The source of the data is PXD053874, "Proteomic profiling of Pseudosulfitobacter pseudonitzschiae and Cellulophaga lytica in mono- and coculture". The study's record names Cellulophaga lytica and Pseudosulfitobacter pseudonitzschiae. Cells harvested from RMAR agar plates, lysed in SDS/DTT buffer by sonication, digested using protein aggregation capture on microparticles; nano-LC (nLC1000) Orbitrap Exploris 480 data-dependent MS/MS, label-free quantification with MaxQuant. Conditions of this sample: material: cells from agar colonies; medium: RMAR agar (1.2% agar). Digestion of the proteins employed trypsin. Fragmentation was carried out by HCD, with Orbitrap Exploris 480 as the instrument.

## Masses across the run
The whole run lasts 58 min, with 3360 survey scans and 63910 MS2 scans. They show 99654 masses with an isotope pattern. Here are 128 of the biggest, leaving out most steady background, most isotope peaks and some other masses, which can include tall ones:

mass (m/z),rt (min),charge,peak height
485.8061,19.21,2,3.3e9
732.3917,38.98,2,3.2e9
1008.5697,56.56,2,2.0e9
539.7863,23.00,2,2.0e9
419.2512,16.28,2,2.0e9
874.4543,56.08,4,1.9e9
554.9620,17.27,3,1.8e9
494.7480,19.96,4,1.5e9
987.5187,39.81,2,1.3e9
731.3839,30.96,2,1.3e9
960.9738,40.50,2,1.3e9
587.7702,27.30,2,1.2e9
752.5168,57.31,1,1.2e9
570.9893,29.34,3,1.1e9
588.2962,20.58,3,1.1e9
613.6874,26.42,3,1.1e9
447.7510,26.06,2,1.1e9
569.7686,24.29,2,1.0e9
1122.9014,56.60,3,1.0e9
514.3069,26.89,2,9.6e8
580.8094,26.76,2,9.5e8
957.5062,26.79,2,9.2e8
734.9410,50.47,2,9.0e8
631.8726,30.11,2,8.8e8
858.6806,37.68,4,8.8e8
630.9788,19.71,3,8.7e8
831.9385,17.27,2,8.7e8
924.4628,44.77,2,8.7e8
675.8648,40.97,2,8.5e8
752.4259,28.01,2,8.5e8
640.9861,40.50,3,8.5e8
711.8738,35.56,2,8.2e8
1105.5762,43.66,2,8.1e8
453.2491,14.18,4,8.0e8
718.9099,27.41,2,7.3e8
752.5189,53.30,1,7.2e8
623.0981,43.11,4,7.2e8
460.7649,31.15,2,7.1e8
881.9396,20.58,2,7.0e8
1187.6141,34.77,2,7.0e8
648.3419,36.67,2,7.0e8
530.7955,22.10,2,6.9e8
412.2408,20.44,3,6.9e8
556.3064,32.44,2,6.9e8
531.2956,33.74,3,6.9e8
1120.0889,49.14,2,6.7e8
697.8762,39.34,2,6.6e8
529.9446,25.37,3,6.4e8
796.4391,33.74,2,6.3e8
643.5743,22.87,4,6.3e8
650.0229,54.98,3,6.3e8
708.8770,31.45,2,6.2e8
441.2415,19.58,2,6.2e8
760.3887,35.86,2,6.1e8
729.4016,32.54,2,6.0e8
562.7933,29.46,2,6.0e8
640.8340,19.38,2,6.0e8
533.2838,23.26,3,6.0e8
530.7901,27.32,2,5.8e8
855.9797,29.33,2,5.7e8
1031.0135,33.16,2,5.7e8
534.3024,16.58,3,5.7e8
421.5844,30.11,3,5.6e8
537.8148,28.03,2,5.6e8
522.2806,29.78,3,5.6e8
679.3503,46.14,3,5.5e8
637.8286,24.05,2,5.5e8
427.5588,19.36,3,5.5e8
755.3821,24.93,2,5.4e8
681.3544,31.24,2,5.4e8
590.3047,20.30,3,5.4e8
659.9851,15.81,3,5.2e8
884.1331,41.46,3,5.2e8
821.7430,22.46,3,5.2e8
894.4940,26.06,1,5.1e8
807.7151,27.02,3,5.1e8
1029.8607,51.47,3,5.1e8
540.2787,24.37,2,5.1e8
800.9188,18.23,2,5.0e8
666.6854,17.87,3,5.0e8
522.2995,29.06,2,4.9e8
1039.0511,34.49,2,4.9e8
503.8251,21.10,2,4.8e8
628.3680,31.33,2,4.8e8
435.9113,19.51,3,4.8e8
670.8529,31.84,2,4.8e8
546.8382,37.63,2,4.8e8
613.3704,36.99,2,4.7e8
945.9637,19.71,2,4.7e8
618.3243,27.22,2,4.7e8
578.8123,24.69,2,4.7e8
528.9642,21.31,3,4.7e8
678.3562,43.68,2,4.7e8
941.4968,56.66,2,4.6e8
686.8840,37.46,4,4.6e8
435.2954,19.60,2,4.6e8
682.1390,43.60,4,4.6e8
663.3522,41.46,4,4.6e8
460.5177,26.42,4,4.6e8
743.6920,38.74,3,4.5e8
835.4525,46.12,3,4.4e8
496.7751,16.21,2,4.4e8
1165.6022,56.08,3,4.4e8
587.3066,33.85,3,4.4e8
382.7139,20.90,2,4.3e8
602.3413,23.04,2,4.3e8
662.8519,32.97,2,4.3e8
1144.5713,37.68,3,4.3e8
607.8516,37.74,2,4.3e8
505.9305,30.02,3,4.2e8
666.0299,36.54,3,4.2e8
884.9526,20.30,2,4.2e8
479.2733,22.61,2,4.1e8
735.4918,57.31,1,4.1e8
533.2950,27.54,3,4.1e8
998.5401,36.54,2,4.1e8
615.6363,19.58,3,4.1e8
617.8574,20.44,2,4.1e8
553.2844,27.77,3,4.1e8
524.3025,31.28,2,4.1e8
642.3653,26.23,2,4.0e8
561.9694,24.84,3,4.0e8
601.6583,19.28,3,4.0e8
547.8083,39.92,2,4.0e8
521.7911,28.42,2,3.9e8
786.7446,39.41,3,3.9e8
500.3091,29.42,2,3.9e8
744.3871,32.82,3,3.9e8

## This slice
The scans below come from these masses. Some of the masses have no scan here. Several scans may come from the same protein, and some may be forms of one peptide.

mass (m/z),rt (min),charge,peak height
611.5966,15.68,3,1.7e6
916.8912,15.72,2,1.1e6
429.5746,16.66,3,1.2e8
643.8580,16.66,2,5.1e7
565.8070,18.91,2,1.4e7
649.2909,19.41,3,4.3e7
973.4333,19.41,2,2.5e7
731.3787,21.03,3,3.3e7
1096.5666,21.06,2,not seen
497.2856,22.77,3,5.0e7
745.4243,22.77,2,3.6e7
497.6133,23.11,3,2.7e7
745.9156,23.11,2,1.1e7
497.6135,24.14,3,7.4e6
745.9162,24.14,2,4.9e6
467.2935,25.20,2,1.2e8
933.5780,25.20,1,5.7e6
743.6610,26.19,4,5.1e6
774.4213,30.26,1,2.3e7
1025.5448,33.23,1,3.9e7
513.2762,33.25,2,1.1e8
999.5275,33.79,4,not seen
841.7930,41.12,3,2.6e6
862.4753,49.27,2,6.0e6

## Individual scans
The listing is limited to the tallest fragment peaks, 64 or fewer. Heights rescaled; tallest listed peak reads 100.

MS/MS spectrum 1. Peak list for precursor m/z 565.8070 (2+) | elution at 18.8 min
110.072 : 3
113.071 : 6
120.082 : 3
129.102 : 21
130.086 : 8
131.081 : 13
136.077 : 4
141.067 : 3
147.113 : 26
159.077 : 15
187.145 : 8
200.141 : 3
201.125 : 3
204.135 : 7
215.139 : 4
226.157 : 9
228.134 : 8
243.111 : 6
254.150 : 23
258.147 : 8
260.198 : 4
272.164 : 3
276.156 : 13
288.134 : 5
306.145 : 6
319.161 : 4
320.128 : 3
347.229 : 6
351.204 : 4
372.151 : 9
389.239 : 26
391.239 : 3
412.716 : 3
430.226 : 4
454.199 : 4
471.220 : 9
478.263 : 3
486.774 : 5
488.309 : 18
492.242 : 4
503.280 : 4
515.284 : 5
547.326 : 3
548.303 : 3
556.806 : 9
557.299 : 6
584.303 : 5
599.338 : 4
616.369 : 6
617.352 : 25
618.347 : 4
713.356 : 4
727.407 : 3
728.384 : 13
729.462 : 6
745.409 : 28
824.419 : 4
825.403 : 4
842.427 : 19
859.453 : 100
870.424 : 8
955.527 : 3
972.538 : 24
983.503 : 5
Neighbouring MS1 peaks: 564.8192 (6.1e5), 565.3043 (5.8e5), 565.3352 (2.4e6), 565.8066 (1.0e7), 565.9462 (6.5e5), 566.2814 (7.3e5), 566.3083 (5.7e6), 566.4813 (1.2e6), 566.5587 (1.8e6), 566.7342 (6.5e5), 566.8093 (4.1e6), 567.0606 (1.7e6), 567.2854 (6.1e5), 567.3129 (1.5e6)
Best candidate: GTINQEVLEK, high
Assignments: y1-H2O (129.102); y1-NH3 (130.086); a2 (131.081); b2-H2O (141.067); y1 (147.113); b2 (159.077); int. TI-CO (187.145); int. IN-CO (200.141); int. TI (215.139); int. IN (228.134); int. NQ (243.111); b3-H2O (254.150); y2-H2O (258.147); b3 (272.164); y2 (276.156); int. NQE (372.151); y3 (389.239); y7++ (430.226); int. NQEV (471.220); y8-NH3++ (478.263); y8++ (486.774); y4 (488.309); p-H2O++ (556.806); p-NH3++ (557.299); y5-H2O (599.338); y5 (617.352); y6-NH3 (728.384); y6 (745.409); y7-NH3 (842.427); y7 (859.453); y8 (972.538)

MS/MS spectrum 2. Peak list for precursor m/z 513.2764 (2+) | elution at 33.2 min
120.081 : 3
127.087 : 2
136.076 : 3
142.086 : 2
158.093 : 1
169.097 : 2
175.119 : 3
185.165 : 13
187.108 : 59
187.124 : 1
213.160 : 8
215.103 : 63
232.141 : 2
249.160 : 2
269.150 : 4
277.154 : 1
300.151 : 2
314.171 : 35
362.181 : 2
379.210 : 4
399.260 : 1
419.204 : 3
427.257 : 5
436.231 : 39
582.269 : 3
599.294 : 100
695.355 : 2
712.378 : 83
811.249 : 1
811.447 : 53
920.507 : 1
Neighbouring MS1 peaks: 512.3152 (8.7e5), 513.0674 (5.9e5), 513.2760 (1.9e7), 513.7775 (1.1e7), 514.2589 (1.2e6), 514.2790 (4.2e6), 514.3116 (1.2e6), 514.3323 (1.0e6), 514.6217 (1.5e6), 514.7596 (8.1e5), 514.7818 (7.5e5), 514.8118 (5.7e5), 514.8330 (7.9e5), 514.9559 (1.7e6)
Best candidate: DVVLYGFGR, high
Assignments: imm(F) (120.081); imm(Y) (136.076); y1-NH3 (158.093); y1 (175.119); int. VL-CO (185.165); a2 (187.108); int. VL (213.160); b2 (215.103); y2 (232.141); int. LY-CO (249.160); int. LY (277.154); y5++ (300.151); b3 (314.171); y3-NH3 (362.181); y3 (379.210); a4 (399.260); y4-NH3 (419.204); b4 (427.257); y4 (436.231); y5-NH3 (582.269); y5 (599.294); y6-NH3 (695.355); y6 (712.378); y7 (811.447)

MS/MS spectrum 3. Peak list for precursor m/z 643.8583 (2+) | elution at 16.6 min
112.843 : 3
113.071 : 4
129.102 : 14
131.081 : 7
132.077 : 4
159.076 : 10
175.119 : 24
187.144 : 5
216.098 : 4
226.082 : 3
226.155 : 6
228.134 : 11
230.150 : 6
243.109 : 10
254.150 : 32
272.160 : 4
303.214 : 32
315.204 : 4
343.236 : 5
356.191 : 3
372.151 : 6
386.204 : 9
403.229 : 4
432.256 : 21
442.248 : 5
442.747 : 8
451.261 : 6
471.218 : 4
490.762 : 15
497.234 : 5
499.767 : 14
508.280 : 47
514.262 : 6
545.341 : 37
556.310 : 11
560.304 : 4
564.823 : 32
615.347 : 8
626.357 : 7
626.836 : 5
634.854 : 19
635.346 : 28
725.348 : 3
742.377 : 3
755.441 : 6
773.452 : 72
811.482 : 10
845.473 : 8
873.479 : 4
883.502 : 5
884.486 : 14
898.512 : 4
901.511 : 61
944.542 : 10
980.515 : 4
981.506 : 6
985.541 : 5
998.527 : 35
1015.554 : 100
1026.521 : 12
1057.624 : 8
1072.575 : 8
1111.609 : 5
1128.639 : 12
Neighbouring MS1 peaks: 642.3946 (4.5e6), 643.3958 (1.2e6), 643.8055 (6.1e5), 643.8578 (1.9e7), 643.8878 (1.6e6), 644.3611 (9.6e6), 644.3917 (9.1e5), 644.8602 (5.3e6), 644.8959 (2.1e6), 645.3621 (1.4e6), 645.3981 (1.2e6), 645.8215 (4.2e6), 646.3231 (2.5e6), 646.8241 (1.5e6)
Against scan 1, the neutral mass is about 156.10 Da heavier. Shared peaks include that scan's b2 and b3. Shifted by that mass: scan 1's y1 to 303.214 (y2 here), y2 to 432.256 (y3 here), y3 to 545.341 (y4 here), y5 to 773.452 (y6 here), y6 to 901.511 (y7 here).
Best candidate: GTINQEVLEKR, high
Assignments: a2 (131.081); b2 (159.076); y1 (175.119); int. IN (228.134); int. NQ (243.109); b3-H2O (254.150); b3 (272.160); y2 (303.214); int. INQ (356.191); int. NQE (372.151); b4 (386.204); y3 (432.256); y7-NH3++ (442.747); y7++ (451.261); int. NQEV (471.218); b5-NH3 (497.234); y8-NH3++ (499.767); y8++ (508.280); b5 (514.262); y4 (545.341); y9-NH3++ (556.310); y9++ (564.823); y10++ (615.347); p-H2O++ (634.854); p-NH3++ (635.346); b7-NH3 (725.348); b7 (742.377); y6-H2O (755.441); y6 (773.452); y7-H2O (883.502); y7-NH3 (884.486); y7 (901.511); y8-NH3 (998.527); y8 (1015.554); y9-NH3 (1111.609); y9 (1128.639)

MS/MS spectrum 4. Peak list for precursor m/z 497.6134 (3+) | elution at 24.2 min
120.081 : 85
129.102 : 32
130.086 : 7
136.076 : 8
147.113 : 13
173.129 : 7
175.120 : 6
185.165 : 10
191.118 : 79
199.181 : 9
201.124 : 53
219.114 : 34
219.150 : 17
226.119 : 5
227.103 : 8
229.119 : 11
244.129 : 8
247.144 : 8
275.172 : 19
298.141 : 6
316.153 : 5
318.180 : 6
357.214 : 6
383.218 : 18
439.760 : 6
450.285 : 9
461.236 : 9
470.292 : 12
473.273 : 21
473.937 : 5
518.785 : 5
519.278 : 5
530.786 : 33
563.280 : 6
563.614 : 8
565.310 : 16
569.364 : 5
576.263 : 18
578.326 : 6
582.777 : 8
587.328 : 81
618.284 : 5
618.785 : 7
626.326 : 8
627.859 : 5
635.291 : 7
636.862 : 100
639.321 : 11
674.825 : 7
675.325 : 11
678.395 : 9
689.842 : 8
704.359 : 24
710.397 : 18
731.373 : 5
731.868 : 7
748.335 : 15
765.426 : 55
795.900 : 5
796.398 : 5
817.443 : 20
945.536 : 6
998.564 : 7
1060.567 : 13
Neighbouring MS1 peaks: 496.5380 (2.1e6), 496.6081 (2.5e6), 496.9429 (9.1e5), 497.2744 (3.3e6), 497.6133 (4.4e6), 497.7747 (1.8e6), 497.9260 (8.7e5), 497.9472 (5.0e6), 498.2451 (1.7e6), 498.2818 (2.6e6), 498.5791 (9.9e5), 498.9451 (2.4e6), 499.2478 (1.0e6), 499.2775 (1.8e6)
Best candidate: AFVLDKLKDAN(deam)GAK, high
Assignments: imm(F) (120.081); y1-H2O (129.102); y1-NH3 (130.086); y1 (147.113); a2 (191.118); y2-NH3 (201.124); b2 (219.114); int. FV-CO (219.150); int. LD (229.119); int. DK (244.129); int. FV (247.144); y3 (275.172); b3 (318.180); int. LDK (357.214); y5 (461.236); y9++ (473.273); y13+++ (473.937); y10++ (530.786); y6 (576.263); y11-H2O++ (578.326); y11++ (587.328); y12-H2O++ (627.859); y12++ (636.862); y7 (704.359); y13++ (710.397); y8 (817.443); y9 (945.536); y10 (1060.567)

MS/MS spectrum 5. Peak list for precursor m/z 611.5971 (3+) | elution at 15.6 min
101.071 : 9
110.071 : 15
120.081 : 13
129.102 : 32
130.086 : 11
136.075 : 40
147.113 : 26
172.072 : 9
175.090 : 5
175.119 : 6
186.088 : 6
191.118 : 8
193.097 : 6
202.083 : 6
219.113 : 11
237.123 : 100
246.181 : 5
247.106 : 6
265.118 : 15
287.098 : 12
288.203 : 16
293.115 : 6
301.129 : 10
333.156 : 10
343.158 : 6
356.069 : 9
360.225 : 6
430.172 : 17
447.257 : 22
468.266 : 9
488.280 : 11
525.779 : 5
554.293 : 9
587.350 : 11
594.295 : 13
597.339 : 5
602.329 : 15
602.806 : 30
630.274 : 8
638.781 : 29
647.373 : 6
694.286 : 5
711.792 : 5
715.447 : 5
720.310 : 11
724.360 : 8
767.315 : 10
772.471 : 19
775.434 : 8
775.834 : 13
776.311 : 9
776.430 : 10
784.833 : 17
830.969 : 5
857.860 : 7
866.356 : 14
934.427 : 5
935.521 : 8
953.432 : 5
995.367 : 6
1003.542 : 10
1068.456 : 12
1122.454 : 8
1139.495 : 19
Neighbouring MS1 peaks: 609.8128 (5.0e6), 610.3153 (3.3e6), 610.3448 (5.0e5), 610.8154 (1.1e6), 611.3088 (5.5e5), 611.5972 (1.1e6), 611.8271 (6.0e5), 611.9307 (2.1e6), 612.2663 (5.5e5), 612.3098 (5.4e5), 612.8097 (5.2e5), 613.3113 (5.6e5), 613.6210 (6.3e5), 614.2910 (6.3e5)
Best candidate: TYEYHADDNNYSNVK, high
Assignments: imm(H) (110.071); y1-H2O (129.102); y1-NH3 (130.086); imm(Y) (136.075); y1 (147.113); int. SN (202.083); a2 (237.123); y2 (246.181); b2-H2O (247.106); b2 (265.118); int. YE (293.115); int. YH (301.129); y3 (360.225); int. EYH (430.172); y4 (447.257); y11-NH3++ (630.274); y11++ (638.781); b5 (694.286); y12-NH3++ (711.792); y12++ (720.310); y6 (724.360); y13-H2O++ (775.834); y13-NH3++ (776.311); y13++ (784.833); y14-NH3++ (857.860); y14++ (866.356); y8 (953.432); b8 (995.367); y9 (1068.456); y10 (1139.495)

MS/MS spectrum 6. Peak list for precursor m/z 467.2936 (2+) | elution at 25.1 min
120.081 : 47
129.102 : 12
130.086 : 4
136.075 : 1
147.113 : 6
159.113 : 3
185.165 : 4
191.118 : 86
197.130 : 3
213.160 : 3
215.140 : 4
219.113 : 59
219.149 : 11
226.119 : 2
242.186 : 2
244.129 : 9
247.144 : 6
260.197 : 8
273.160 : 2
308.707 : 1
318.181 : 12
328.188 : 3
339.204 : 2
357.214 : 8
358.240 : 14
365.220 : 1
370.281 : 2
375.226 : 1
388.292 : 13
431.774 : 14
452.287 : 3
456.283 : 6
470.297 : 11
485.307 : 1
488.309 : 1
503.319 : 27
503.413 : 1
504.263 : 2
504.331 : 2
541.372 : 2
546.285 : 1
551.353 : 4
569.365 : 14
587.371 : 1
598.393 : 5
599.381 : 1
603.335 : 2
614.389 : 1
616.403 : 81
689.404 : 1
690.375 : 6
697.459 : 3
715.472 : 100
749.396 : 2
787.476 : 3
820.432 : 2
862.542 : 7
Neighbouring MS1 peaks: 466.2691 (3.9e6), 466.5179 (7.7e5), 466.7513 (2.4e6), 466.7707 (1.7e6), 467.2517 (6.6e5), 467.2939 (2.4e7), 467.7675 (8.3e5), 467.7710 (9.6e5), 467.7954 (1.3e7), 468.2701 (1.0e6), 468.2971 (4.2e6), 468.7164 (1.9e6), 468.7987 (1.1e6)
Compared with scan 4, the neutral mass is about 557.25 Da lighter. Recurring here: scan 4's b2, b3 and y1. Moved by the same mass, divided by the ion's charge: scan 4's y8 to 260.197 (y2 here), y9 to 388.292 (y3 here), y10 to 503.319 (y4 here), y11++ to 308.707 (y5++ here), y12++ to 358.240 (y6++ here).
Best candidate: AFVLDKLK, high
Assignments: imm(F) (120.081); y1-H2O (129.102); y1-NH3 (130.086); y1 (147.113); int. VL-CO (185.165); a2 (191.118); int. VL (213.160); b2 (219.113); int. FV-CO (219.149); y2-H2O (242.186); int. DK (244.129); int. FV (247.144); y2 (260.197); y5++ (308.707); b3 (318.181); int. VLD (328.188); int. LDK (357.214); y6++ (358.240); y3-H2O (370.281); y3 (388.292); y7++ (431.774); int. VLDK (456.283); int. LDKL (470.297); y4-H2O (485.307); y4 (503.319); y5-H2O (598.393); y5-NH3 (599.381); y5 (616.403); y6-H2O (697.459); y6 (715.472); b7 (787.476); y7 (862.542)

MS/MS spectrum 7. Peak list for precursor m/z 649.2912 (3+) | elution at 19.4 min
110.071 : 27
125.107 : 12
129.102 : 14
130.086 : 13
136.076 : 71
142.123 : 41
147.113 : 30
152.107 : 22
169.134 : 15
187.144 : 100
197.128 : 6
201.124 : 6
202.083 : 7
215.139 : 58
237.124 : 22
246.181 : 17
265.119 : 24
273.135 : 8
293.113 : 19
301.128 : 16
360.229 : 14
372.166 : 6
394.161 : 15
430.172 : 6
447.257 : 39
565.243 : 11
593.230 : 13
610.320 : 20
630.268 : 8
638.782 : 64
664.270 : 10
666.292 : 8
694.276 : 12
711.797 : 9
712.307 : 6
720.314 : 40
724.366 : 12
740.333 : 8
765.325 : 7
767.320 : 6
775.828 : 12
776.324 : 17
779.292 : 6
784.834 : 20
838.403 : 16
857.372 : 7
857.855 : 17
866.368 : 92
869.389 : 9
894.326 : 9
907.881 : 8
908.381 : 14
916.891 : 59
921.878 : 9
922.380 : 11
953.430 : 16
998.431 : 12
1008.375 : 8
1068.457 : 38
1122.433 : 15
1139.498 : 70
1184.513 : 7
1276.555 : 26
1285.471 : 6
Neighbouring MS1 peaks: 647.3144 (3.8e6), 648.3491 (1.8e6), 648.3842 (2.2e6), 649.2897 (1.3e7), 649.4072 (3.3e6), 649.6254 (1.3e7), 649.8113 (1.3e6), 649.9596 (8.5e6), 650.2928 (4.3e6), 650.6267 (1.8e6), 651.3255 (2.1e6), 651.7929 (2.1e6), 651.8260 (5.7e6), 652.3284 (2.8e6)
Relative to scan 5, the neutral mass is about 113.08 Da heavier. The peaks in common include that scan's y6, y8, y9, y10, y11++, y12++, y13++ and y14++.
Best candidate: LTYEYHADDNNYSNVK, high
Assignments: imm(H) (110.071); y1-H2O (129.102); y1-NH3 (130.086); imm(Y) (136.076); y1 (147.113); a2 (187.144); b2-H2O (197.128); int. SN (202.083); b2 (215.139); int. TY-CO (237.124); y2 (246.181); int. TY (265.119); int. YH-CO (273.135); int. YE (293.113); int. YH (301.128); int. YHA (372.166); int. TYE (394.161); int. EYH (430.172); y4 (447.257); y5 (610.320); y11-NH3++ (630.268); y11++ (638.782); y12-NH3++ (711.797); y12++ (720.314); y6 (724.366); y13-H2O++ (775.828); y13-NH3++ (776.324); y13++ (784.834); y7 (838.403); y14-NH3++ (857.855); y14++ (866.368); y15-H2O++ (907.881); y15-NH3++ (908.381); y15++ (916.891); y8 (953.430); y9 (1068.457); y10 (1139.498); y11 (1276.555)

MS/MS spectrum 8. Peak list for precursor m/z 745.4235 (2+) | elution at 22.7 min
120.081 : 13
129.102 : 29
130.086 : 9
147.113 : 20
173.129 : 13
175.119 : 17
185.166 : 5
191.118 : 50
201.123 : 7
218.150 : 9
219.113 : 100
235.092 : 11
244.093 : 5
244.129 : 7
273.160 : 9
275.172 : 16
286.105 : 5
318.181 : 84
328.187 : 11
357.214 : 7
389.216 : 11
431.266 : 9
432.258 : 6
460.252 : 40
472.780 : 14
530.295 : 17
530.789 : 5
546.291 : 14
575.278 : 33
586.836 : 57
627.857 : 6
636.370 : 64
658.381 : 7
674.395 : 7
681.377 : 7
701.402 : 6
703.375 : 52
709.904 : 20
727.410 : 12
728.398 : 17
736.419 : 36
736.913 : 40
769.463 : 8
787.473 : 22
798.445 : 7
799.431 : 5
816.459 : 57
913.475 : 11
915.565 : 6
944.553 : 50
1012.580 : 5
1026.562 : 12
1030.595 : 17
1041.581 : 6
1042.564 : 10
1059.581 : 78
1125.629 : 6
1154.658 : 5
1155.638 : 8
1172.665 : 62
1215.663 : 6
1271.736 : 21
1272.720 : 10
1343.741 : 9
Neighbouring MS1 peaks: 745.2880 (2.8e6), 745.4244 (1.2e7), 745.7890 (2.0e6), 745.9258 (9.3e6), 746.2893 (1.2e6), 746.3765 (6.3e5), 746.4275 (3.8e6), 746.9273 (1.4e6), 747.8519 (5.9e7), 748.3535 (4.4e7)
Compared with scan 4, the neutral mass is about 0.99 Da lighter. Recurring here: that scan's b2, b3, y1 and y3. Shifted by that mass: scan 4's y5 to 460.252, y6 to 575.278, y7 to 703.375, y8 to 816.459, y9 to 944.553.
Best candidate: AFVLDKLKDANGAK, high
Assignments: imm(F) (120.081); y1-H2O (129.102); y1-NH3 (130.086); y1 (147.113); a2 (191.118); y2-NH3 (201.123); y2 (218.150); b2 (219.113); int. DK (244.129); y3 (275.172); b3 (318.181); int. VLD (328.187); int. LDK (357.214); y4 (389.216); b4 (431.266); y5 (460.252); y9++ (472.780); y10++ (530.295); b5 (546.291); y6 (575.278); y11++ (586.836); y12++ (636.370); y7 (703.375); y13++ (709.904); p-H2O++ (736.419); p-NH3++ (736.913); b7-H2O (769.463); b7 (787.473); y8-H2O (798.445); y8-NH3 (799.431); y8 (816.459); b8 (915.565); y9 (944.553); b9-H2O (1012.580); b9 (1030.595); y10-NH3 (1042.564); y10 (1059.581); y11-H2O (1154.658); y11-NH3 (1155.638); y11 (1172.665); y12 (1271.736); b13 (1343.741)

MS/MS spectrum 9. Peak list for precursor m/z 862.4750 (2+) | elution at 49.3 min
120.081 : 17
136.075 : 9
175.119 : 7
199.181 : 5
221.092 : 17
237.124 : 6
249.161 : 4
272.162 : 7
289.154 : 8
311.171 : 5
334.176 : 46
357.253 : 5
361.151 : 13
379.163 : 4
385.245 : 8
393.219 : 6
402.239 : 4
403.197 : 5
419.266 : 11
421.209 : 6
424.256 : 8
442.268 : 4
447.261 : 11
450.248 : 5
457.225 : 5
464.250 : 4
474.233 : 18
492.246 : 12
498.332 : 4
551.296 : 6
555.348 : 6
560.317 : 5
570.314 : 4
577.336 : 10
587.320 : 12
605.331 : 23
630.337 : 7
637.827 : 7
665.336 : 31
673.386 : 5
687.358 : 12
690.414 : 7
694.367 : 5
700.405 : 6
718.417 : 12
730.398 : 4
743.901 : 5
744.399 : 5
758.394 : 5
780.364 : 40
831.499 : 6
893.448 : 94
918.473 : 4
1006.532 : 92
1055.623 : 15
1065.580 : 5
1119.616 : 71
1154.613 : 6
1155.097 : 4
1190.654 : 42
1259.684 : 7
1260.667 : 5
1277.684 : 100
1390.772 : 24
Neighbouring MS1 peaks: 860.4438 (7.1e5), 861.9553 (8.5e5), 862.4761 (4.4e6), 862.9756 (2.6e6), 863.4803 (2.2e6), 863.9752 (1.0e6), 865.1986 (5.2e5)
Best candidate: YGIISALIIDNTGAFR, high
Assignments: imm(F) (120.081); imm(Y) (136.075); y1 (175.119); b2 (221.092); int. ISA (272.162); b3 (334.176); int. IISA (385.245); a4 (419.266); b4 (447.261); y4 (450.248); y5 (551.296); y10++ (560.317); a6 (577.336); b6-H2O (587.320); b6 (605.331); y12-H2O++ (630.337); y6 (665.336); a7 (690.414); b7-H2O (700.405); b7 (718.417); y7 (780.364); b8 (831.499); y8 (893.448); y9 (1006.532); y10 (1119.616); y11 (1190.654); y12-H2O (1259.684); y12-NH3 (1260.667); y12 (1277.684); y13 (1390.772)

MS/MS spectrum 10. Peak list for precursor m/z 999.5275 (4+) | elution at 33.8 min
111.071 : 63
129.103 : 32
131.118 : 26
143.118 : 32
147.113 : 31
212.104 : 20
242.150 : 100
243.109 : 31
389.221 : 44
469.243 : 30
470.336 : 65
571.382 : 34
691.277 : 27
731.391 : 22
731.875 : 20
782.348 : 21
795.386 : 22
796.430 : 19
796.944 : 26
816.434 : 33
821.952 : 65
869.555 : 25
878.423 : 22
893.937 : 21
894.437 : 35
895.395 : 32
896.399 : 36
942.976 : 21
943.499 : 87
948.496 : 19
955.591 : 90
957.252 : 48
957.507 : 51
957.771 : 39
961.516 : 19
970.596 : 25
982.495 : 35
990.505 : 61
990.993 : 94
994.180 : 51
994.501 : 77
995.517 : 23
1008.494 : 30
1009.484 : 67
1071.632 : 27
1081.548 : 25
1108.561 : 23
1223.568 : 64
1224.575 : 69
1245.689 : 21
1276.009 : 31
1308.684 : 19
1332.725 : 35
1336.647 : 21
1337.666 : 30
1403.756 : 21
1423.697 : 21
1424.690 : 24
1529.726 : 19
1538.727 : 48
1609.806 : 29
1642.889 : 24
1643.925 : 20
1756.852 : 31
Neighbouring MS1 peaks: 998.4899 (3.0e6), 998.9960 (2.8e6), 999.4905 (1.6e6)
Best candidate: GIPNIVHGVNHLEHNPDTTKIFSAASC[+71.0371]TTNAITPILK, fairly high
Assignments: y1-H2O (129.103); a2 (143.118); y1 (147.113); y4 (470.336); y5 (571.382); b15++ (816.434); y8 (869.555); y9 (970.596); y11 (1245.689); y12 (1332.725); y13 (1403.756)

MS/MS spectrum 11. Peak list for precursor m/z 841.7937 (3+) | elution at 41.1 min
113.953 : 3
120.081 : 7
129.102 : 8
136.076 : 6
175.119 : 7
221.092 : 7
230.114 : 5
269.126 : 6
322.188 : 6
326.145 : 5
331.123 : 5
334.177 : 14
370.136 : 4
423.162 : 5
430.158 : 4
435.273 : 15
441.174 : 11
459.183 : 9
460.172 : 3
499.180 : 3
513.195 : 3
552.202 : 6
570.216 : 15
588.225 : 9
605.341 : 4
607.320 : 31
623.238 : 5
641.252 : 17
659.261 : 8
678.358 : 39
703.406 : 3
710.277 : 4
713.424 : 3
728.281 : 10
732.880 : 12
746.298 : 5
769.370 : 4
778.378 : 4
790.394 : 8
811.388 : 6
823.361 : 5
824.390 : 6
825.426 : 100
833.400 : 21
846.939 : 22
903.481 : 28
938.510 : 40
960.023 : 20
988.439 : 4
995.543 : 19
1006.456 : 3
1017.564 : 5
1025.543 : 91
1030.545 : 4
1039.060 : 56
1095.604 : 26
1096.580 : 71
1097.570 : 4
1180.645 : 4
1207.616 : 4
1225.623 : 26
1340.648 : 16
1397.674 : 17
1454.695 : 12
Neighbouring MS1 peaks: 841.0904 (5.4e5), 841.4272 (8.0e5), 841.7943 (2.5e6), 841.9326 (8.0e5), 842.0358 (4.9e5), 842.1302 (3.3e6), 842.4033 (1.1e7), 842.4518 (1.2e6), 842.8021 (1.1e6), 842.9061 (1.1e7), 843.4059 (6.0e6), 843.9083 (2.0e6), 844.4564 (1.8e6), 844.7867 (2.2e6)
Against scan 9, this peptide measures about 799.42 Da heavier. Recurring here: scan 9's b2, b3, b6 and y1. Moved by the same mass, divided by the ion's charge: that scan's y10++ to 960.023 (y17++ here).
Best candidate: YGIISALIIDNTGAFRDKEALSR, high
Assignments: imm(F) (120.081); imm(Y) (136.076); y1 (175.119); b2 (221.092); int. DNT (331.123); b3 (334.177); b6 (605.341); y6 (703.406); y13++ (732.880); y14++ (790.394); y15++ (846.939); y16++ (903.481); y17++ (960.023); y18++ (995.543); b19-H2O++ (1030.545); y19++ (1039.060); y20++ (1095.604); y22++ (1180.645)
Further peaks fit a co-eluting peptide: AGTGGDEASIFAGDLFR, 2+, precursor 842.40. Ions: b3 (230.114); y2 (322.188); y3 (435.273); b6 (459.183); b7 (588.225); y5 (607.320); b8 (659.261); y6 (678.358); b9 (746.298); y7 (825.426); y8 (938.510); b11 (1006.456); y9 (1025.543); y10 (1096.580); y11 (1225.623); y12 (1340.648); y13 (1397.674); y14 (1454.695)

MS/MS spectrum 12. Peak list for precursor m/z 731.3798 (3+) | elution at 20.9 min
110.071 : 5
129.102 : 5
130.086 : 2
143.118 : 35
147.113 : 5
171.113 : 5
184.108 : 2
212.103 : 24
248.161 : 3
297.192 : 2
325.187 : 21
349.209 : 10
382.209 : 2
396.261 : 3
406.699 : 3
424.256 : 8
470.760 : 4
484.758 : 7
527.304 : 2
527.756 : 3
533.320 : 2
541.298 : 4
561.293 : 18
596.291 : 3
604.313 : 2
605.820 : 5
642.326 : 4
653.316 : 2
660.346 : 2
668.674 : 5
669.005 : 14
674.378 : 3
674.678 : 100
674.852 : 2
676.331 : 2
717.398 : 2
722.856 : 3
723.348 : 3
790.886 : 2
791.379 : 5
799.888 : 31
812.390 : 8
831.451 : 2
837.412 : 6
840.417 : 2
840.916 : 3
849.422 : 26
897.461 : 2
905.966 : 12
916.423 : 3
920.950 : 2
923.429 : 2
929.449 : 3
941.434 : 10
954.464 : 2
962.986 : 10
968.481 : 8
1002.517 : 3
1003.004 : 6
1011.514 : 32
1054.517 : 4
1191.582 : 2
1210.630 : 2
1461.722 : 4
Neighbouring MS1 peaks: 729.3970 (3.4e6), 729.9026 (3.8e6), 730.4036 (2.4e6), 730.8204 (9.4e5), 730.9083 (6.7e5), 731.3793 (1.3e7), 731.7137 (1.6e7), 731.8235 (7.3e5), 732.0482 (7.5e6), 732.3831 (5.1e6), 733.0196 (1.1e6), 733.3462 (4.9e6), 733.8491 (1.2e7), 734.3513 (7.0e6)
Best candidate: GIPNIVHGVNHLEHNPDTTK, high
Assignments: imm(H) (110.071); y1-H2O (129.102); y1-NH3 (130.086); a2 (143.118); y1 (147.113); b2 (171.113); int. PN-CO (184.108); int. PN (212.103); y2 (248.161); int. IPN (325.187); y3 (349.209); b4 (382.209); y7++ (406.699); int. PNIV (424.256); y5 (561.293); y10++ (596.291); y17+++ (642.326); y11++ (653.316); y18+++ (674.678); y14-H2O++ (790.886); y14-NH3++ (791.379); y14++ (799.888); y7 (812.390); y15-H2O++ (840.417); y15-NH3++ (840.916); y15++ (849.422); y16++ (905.966); y8-H2O (923.429); y8 (941.434); y17-NH3++ (954.464); y17++ (962.986); y18-NH3++ (1003.004); y18++ (1011.514); y9 (1054.517); y10 (1191.582); y13 (1461.722)

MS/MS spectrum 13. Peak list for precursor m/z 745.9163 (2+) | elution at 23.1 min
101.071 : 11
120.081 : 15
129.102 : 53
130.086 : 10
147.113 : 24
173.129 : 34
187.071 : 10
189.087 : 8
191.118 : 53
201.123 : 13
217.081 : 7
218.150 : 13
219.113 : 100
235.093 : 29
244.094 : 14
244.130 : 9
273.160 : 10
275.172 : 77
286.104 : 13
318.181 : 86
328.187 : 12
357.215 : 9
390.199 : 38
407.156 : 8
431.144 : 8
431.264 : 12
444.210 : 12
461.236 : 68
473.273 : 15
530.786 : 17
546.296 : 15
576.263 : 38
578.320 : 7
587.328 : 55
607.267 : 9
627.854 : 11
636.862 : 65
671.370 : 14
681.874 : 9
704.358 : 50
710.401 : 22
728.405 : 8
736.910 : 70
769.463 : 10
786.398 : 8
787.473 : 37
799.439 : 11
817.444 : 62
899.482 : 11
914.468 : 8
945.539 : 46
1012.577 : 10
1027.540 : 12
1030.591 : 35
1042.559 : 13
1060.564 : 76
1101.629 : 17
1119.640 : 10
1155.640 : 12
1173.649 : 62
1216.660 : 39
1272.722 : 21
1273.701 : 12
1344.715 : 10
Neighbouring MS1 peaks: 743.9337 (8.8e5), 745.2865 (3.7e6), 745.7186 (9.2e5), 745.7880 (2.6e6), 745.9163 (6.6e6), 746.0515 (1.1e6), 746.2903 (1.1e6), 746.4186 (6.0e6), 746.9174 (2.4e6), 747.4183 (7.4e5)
Same neutral mass as scan 4, at another charge. Shared peaks include scan 4's y8, y9, y9++, y10, y10++, y11++, y12++ and y13++.
Best candidate: AFVLDKLKDAN(deam)GAK, high
Assignments: imm(F) (120.081); y1-H2O (129.102); y1-NH3 (130.086); y1 (147.113); int. DA (187.071); a2 (191.118); y2-NH3 (201.123); y2 (218.150); b2 (219.113); int. AN(deam)G (244.094); int. DK (244.130); y3 (275.172); b3 (318.181); int. VLD (328.187); int. LDK (357.215); y4 (390.199); b4 (431.264); y5-NH3 (444.210); y5 (461.236); y9++ (473.273); y10++ (530.786); b5 (546.296); y6 (576.263); y11-H2O++ (578.320); y11++ (587.328); y12-H2O++ (627.854); y12++ (636.862); y7 (704.358); y13++ (710.401); p-H2O++ (736.910); b7-H2O (769.463); b7 (787.473); y8-H2O (799.439); y8 (817.444); y9 (945.539); b9-H2O (1012.577); b9 (1030.591); y10-H2O (1042.559); y10 (1060.564); b10 (1101.629); y11-H2O (1155.640); y11 (1173.649); b11 (1216.660); y12 (1272.722); b13 (1344.715)

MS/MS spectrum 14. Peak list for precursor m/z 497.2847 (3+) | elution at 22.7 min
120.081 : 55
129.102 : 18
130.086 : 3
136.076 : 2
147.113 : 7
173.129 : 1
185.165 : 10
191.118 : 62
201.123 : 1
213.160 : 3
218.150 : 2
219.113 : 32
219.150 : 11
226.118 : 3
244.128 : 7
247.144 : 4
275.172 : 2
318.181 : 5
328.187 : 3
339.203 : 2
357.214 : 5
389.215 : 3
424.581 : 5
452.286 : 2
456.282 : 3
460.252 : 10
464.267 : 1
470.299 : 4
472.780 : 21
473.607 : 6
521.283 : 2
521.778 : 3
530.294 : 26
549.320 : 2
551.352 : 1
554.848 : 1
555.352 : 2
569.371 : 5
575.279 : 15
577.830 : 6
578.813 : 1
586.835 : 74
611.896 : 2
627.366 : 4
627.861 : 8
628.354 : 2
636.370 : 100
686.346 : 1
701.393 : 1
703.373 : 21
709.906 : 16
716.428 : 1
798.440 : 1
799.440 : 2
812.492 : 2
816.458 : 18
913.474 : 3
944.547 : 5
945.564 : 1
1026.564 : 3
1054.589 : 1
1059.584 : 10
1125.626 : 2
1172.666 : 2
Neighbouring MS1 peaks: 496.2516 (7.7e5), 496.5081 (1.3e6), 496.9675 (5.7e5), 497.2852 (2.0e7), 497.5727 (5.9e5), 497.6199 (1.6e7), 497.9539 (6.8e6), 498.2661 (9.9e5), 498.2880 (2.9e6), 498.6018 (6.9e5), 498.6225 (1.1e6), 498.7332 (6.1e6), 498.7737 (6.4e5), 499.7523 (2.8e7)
Same neutral mass as scan 8, at another charge and at about the same time. Shared peaks include that scan's y9, y9++, y10, y10++, y11, y11++, y12++ and y13++.
Best candidate: AFVLDKLKDANGAK, high
Assignments: imm(F) (120.081); y1-H2O (129.102); y1-NH3 (130.086); y1 (147.113); int. VL-CO (185.165); a2 (191.118); y2-NH3 (201.123); int. VL (213.160); y2 (218.150); b2 (219.113); int. FV-CO (219.150); int. DK (244.128); int. FV (247.144); y3 (275.172); b3 (318.181); int. VLD (328.187); int. LDK (357.214); y4 (389.215); y12+++ (424.581); int. VLDK (456.282); y5 (460.252); y9-NH3++ (464.267); int. LDKL (470.299); y9++ (472.780); y13+++ (473.607); y10-NH3++ (521.778); y10++ (530.294); y6 (575.279); y11-H2O++ (577.830); y11++ (586.835); y12-H2O++ (627.366); y12-NH3++ (627.861); y12++ (636.370); y7-NH3 (686.346); y13-NH3++ (701.393); y7 (703.373); y13++ (709.906); y8-H2O (798.440); y8 (816.458); y9 (944.547); y10 (1059.584); y11 (1172.666)

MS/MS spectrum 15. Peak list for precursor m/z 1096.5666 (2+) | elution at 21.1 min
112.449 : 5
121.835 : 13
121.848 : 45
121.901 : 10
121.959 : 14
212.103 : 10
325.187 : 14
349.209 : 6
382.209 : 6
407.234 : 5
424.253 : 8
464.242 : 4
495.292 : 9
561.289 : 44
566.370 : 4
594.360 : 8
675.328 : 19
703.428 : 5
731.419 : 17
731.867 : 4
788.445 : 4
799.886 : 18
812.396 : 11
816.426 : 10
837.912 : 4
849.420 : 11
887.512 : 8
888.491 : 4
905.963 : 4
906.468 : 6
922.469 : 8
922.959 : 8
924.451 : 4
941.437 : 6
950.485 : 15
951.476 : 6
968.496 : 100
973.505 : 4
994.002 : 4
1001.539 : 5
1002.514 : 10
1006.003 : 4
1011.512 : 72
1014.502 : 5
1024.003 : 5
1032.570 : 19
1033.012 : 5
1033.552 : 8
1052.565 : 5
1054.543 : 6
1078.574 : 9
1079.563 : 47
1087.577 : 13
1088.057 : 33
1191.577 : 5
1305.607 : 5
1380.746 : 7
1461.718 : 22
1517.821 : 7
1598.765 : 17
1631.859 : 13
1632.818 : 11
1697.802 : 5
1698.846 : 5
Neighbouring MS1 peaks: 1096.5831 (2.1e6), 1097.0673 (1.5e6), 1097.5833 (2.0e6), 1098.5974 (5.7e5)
Same neutral mass as scan 12, at another charge and at about the same time. The peaks in common include scan 12's y7, y8, y10, y13, y14++, y15++, y16++ and y18++.
Best candidate: GIPNIVHGVNHLEHNPDTTK, high
Assignments: int. PN (212.103); int. IPN (325.187); y3 (349.209); b4 (382.209); int. PNIV (424.253); y4 (464.242); b5 (495.292); y5 (561.289); a6 (566.370); b6 (594.360); y6 (675.328); a7 (703.428); b7 (731.419); b8 (788.445); y14++ (799.886); y7 (812.396); b15++ (816.426); y15++ (849.420); b9 (887.512); y16++ (905.963); y16++ iso1 (906.468); b17++ (922.469); y8 (941.437); b10 (1001.539); y18-H2O++ (1002.514); y18++ (1011.512); b19-H2O++ (1014.502); p-H2O++ (1087.577); p-NH3++ (1088.057); y10 (1191.577); y11 (1305.607); b13 (1380.746); y13 (1461.718); b14 (1517.821); y14 (1598.765); b15 (1631.859)

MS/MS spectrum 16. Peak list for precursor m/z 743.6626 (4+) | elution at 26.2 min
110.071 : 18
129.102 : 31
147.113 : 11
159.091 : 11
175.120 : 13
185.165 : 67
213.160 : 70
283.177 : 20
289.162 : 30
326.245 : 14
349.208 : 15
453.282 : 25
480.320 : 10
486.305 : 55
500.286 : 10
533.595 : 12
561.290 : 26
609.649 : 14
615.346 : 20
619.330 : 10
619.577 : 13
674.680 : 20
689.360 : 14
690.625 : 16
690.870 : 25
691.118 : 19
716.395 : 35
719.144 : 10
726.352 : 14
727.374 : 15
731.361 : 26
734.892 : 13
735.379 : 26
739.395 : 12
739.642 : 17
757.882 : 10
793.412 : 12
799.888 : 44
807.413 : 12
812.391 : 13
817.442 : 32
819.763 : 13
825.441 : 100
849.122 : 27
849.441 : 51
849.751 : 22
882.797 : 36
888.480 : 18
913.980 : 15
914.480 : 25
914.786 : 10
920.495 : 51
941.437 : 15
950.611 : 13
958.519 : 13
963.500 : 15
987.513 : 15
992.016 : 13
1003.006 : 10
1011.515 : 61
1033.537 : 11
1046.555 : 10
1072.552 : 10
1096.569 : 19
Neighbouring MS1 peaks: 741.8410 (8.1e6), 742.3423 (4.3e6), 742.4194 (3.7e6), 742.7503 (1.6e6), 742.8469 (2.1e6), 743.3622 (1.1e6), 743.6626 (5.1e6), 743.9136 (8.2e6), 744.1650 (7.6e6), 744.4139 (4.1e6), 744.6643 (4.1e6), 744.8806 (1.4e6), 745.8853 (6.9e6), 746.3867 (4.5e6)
Relative to scan 15, the neutral mass is about 779.50 Da heavier. Shared peaks include that scan's y3, y5, y7, y8, y14++ and y18++.
Best candidate: VLLTAPGKGIPNIVHGVNHLEHNPDTTK, fairly high
Assignments: imm(H) (110.071); y1-H2O (129.102); y1 (147.113); a2 (185.165); b2 (213.160); int. PGK (283.177); b3 (326.245); y3 (349.208); int. PGKGI (453.282); b5-H2O (480.320); y14+++ (533.595); y5 (561.290); y18+++ (674.680); y26++++ (690.625); y26++++ iso1 (690.870); y26++++ iso2 (691.118); y13++ (731.361); p-NH3++++ (739.395); p-NH3++++ iso1 (739.642); y14++ (799.888); y7 (812.391); y23+++ (825.441); y24+++ (849.122); y25+++ (882.797); y26+++ (920.495); y8 (941.437); b10 (950.611); y18-NH3++ (1003.006); y18++ (1011.515); y20++ (1096.569)

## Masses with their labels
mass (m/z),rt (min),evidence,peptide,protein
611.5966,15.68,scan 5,TYEYHADDNNYSNVK,"Glyceraldehyde-3-phosphate dehydrogenase, type I (F0REQ2)"
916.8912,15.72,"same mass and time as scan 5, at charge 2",TYEYHADDNNYSNVK,"Glyceraldehyde-3-phosphate dehydrogenase, type I (F0REQ2)"
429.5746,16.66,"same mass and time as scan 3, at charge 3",GTINQEVLEKR,"Glyceraldehyde-3-phosphate dehydrogenase, type I (F0REQ2)"
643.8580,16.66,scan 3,GTINQEVLEKR,"Glyceraldehyde-3-phosphate dehydrogenase, type I (F0REQ2)"
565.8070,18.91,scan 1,GTINQEVLEK,"Glyceraldehyde-3-phosphate dehydrogenase, type I (F0REQ2)"
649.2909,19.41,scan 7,LTYEYHADDNNYSNVK,"Glyceraldehyde-3-phosphate dehydrogenase, type I (F0REQ2)"
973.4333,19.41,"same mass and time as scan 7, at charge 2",LTYEYHADDNNYSNVK,"Glyceraldehyde-3-phosphate dehydrogenase, type I (F0REQ2)"
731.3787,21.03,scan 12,GIPNIVHGVNHLEHNPDTTK,"Glyceraldehyde-3-phosphate dehydrogenase, type I (F0REQ2)"
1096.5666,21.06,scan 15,GIPNIVHGVNHLEHNPDTTK,"Glyceraldehyde-3-phosphate dehydrogenase, type I (F0REQ2)"
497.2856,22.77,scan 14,AFVLDKLKDANGAK,"Glyceraldehyde-3-phosphate dehydrogenase, type I (F0REQ2)"
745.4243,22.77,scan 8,AFVLDKLKDANGAK,"Glyceraldehyde-3-phosphate dehydrogenase, type I (F0REQ2)"
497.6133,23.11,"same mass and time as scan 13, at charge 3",AFVLDKLKDAN(deam)GAK,"Glyceraldehyde-3-phosphate dehydrogenase, type I (F0REQ2)"
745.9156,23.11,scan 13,AFVLDKLKDAN(deam)GAK,"Glyceraldehyde-3-phosphate dehydrogenase, type I (F0REQ2)"
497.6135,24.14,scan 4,AFVLDKLKDAN(deam)GAK,"Glyceraldehyde-3-phosphate dehydrogenase, type I (F0REQ2)"
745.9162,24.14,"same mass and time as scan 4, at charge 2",AFVLDKLKDAN(deam)GAK,"Glyceraldehyde-3-phosphate dehydrogenase, type I (F0REQ2)"
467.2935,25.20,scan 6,AFVLDKLK,"Glyceraldehyde-3-phosphate dehydrogenase, type I (F0REQ2)"
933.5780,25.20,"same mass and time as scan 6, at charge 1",AFVLDKLK,"Glyceraldehyde-3-phosphate dehydrogenase, type I (F0REQ2)"
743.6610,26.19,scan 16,VLLTAPGKGIPNIVHGVNHLEHNPDTTK,"Glyceraldehyde-3-phosphate dehydrogenase, type I (F0REQ2)"
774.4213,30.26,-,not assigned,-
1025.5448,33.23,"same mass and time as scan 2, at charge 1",DVVLYGFGR,"Glyceraldehyde-3-phosphate dehydrogenase, type I (F0REQ2)"
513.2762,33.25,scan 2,DVVLYGFGR,"Glyceraldehyde-3-phosphate dehydrogenase, type I (F0REQ2)"
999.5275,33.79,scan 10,GIPNIVHGVNHLEHNPDTTKIFSAASC[+71.0371]TTNAITPILK,"Glyceraldehyde-3-phosphate dehydrogenase, type I (F0REQ2)"
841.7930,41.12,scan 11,YGIISALIIDNTGAFRDKEALSR,"Glyceraldehyde-3-phosphate dehydrogenase, type I (F0REQ2)"
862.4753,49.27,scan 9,YGIISALIIDNTGAFR,"Glyceraldehyde-3-phosphate dehydrogenase, type I (F0REQ2)"

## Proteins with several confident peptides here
- Scans 1, 2, 3, 4, 5, 6, 7, 8, 9, 10, 11, 12, 13, 14, 15 and 16: 12 peptides of Glyceraldehyde-3-phosphate dehydrogenase, type I (Celly_0009, F0REQ2). These scans cover residues 96-125, 131-139, 167-177, 226-248 and 258-302 of its 482 residues.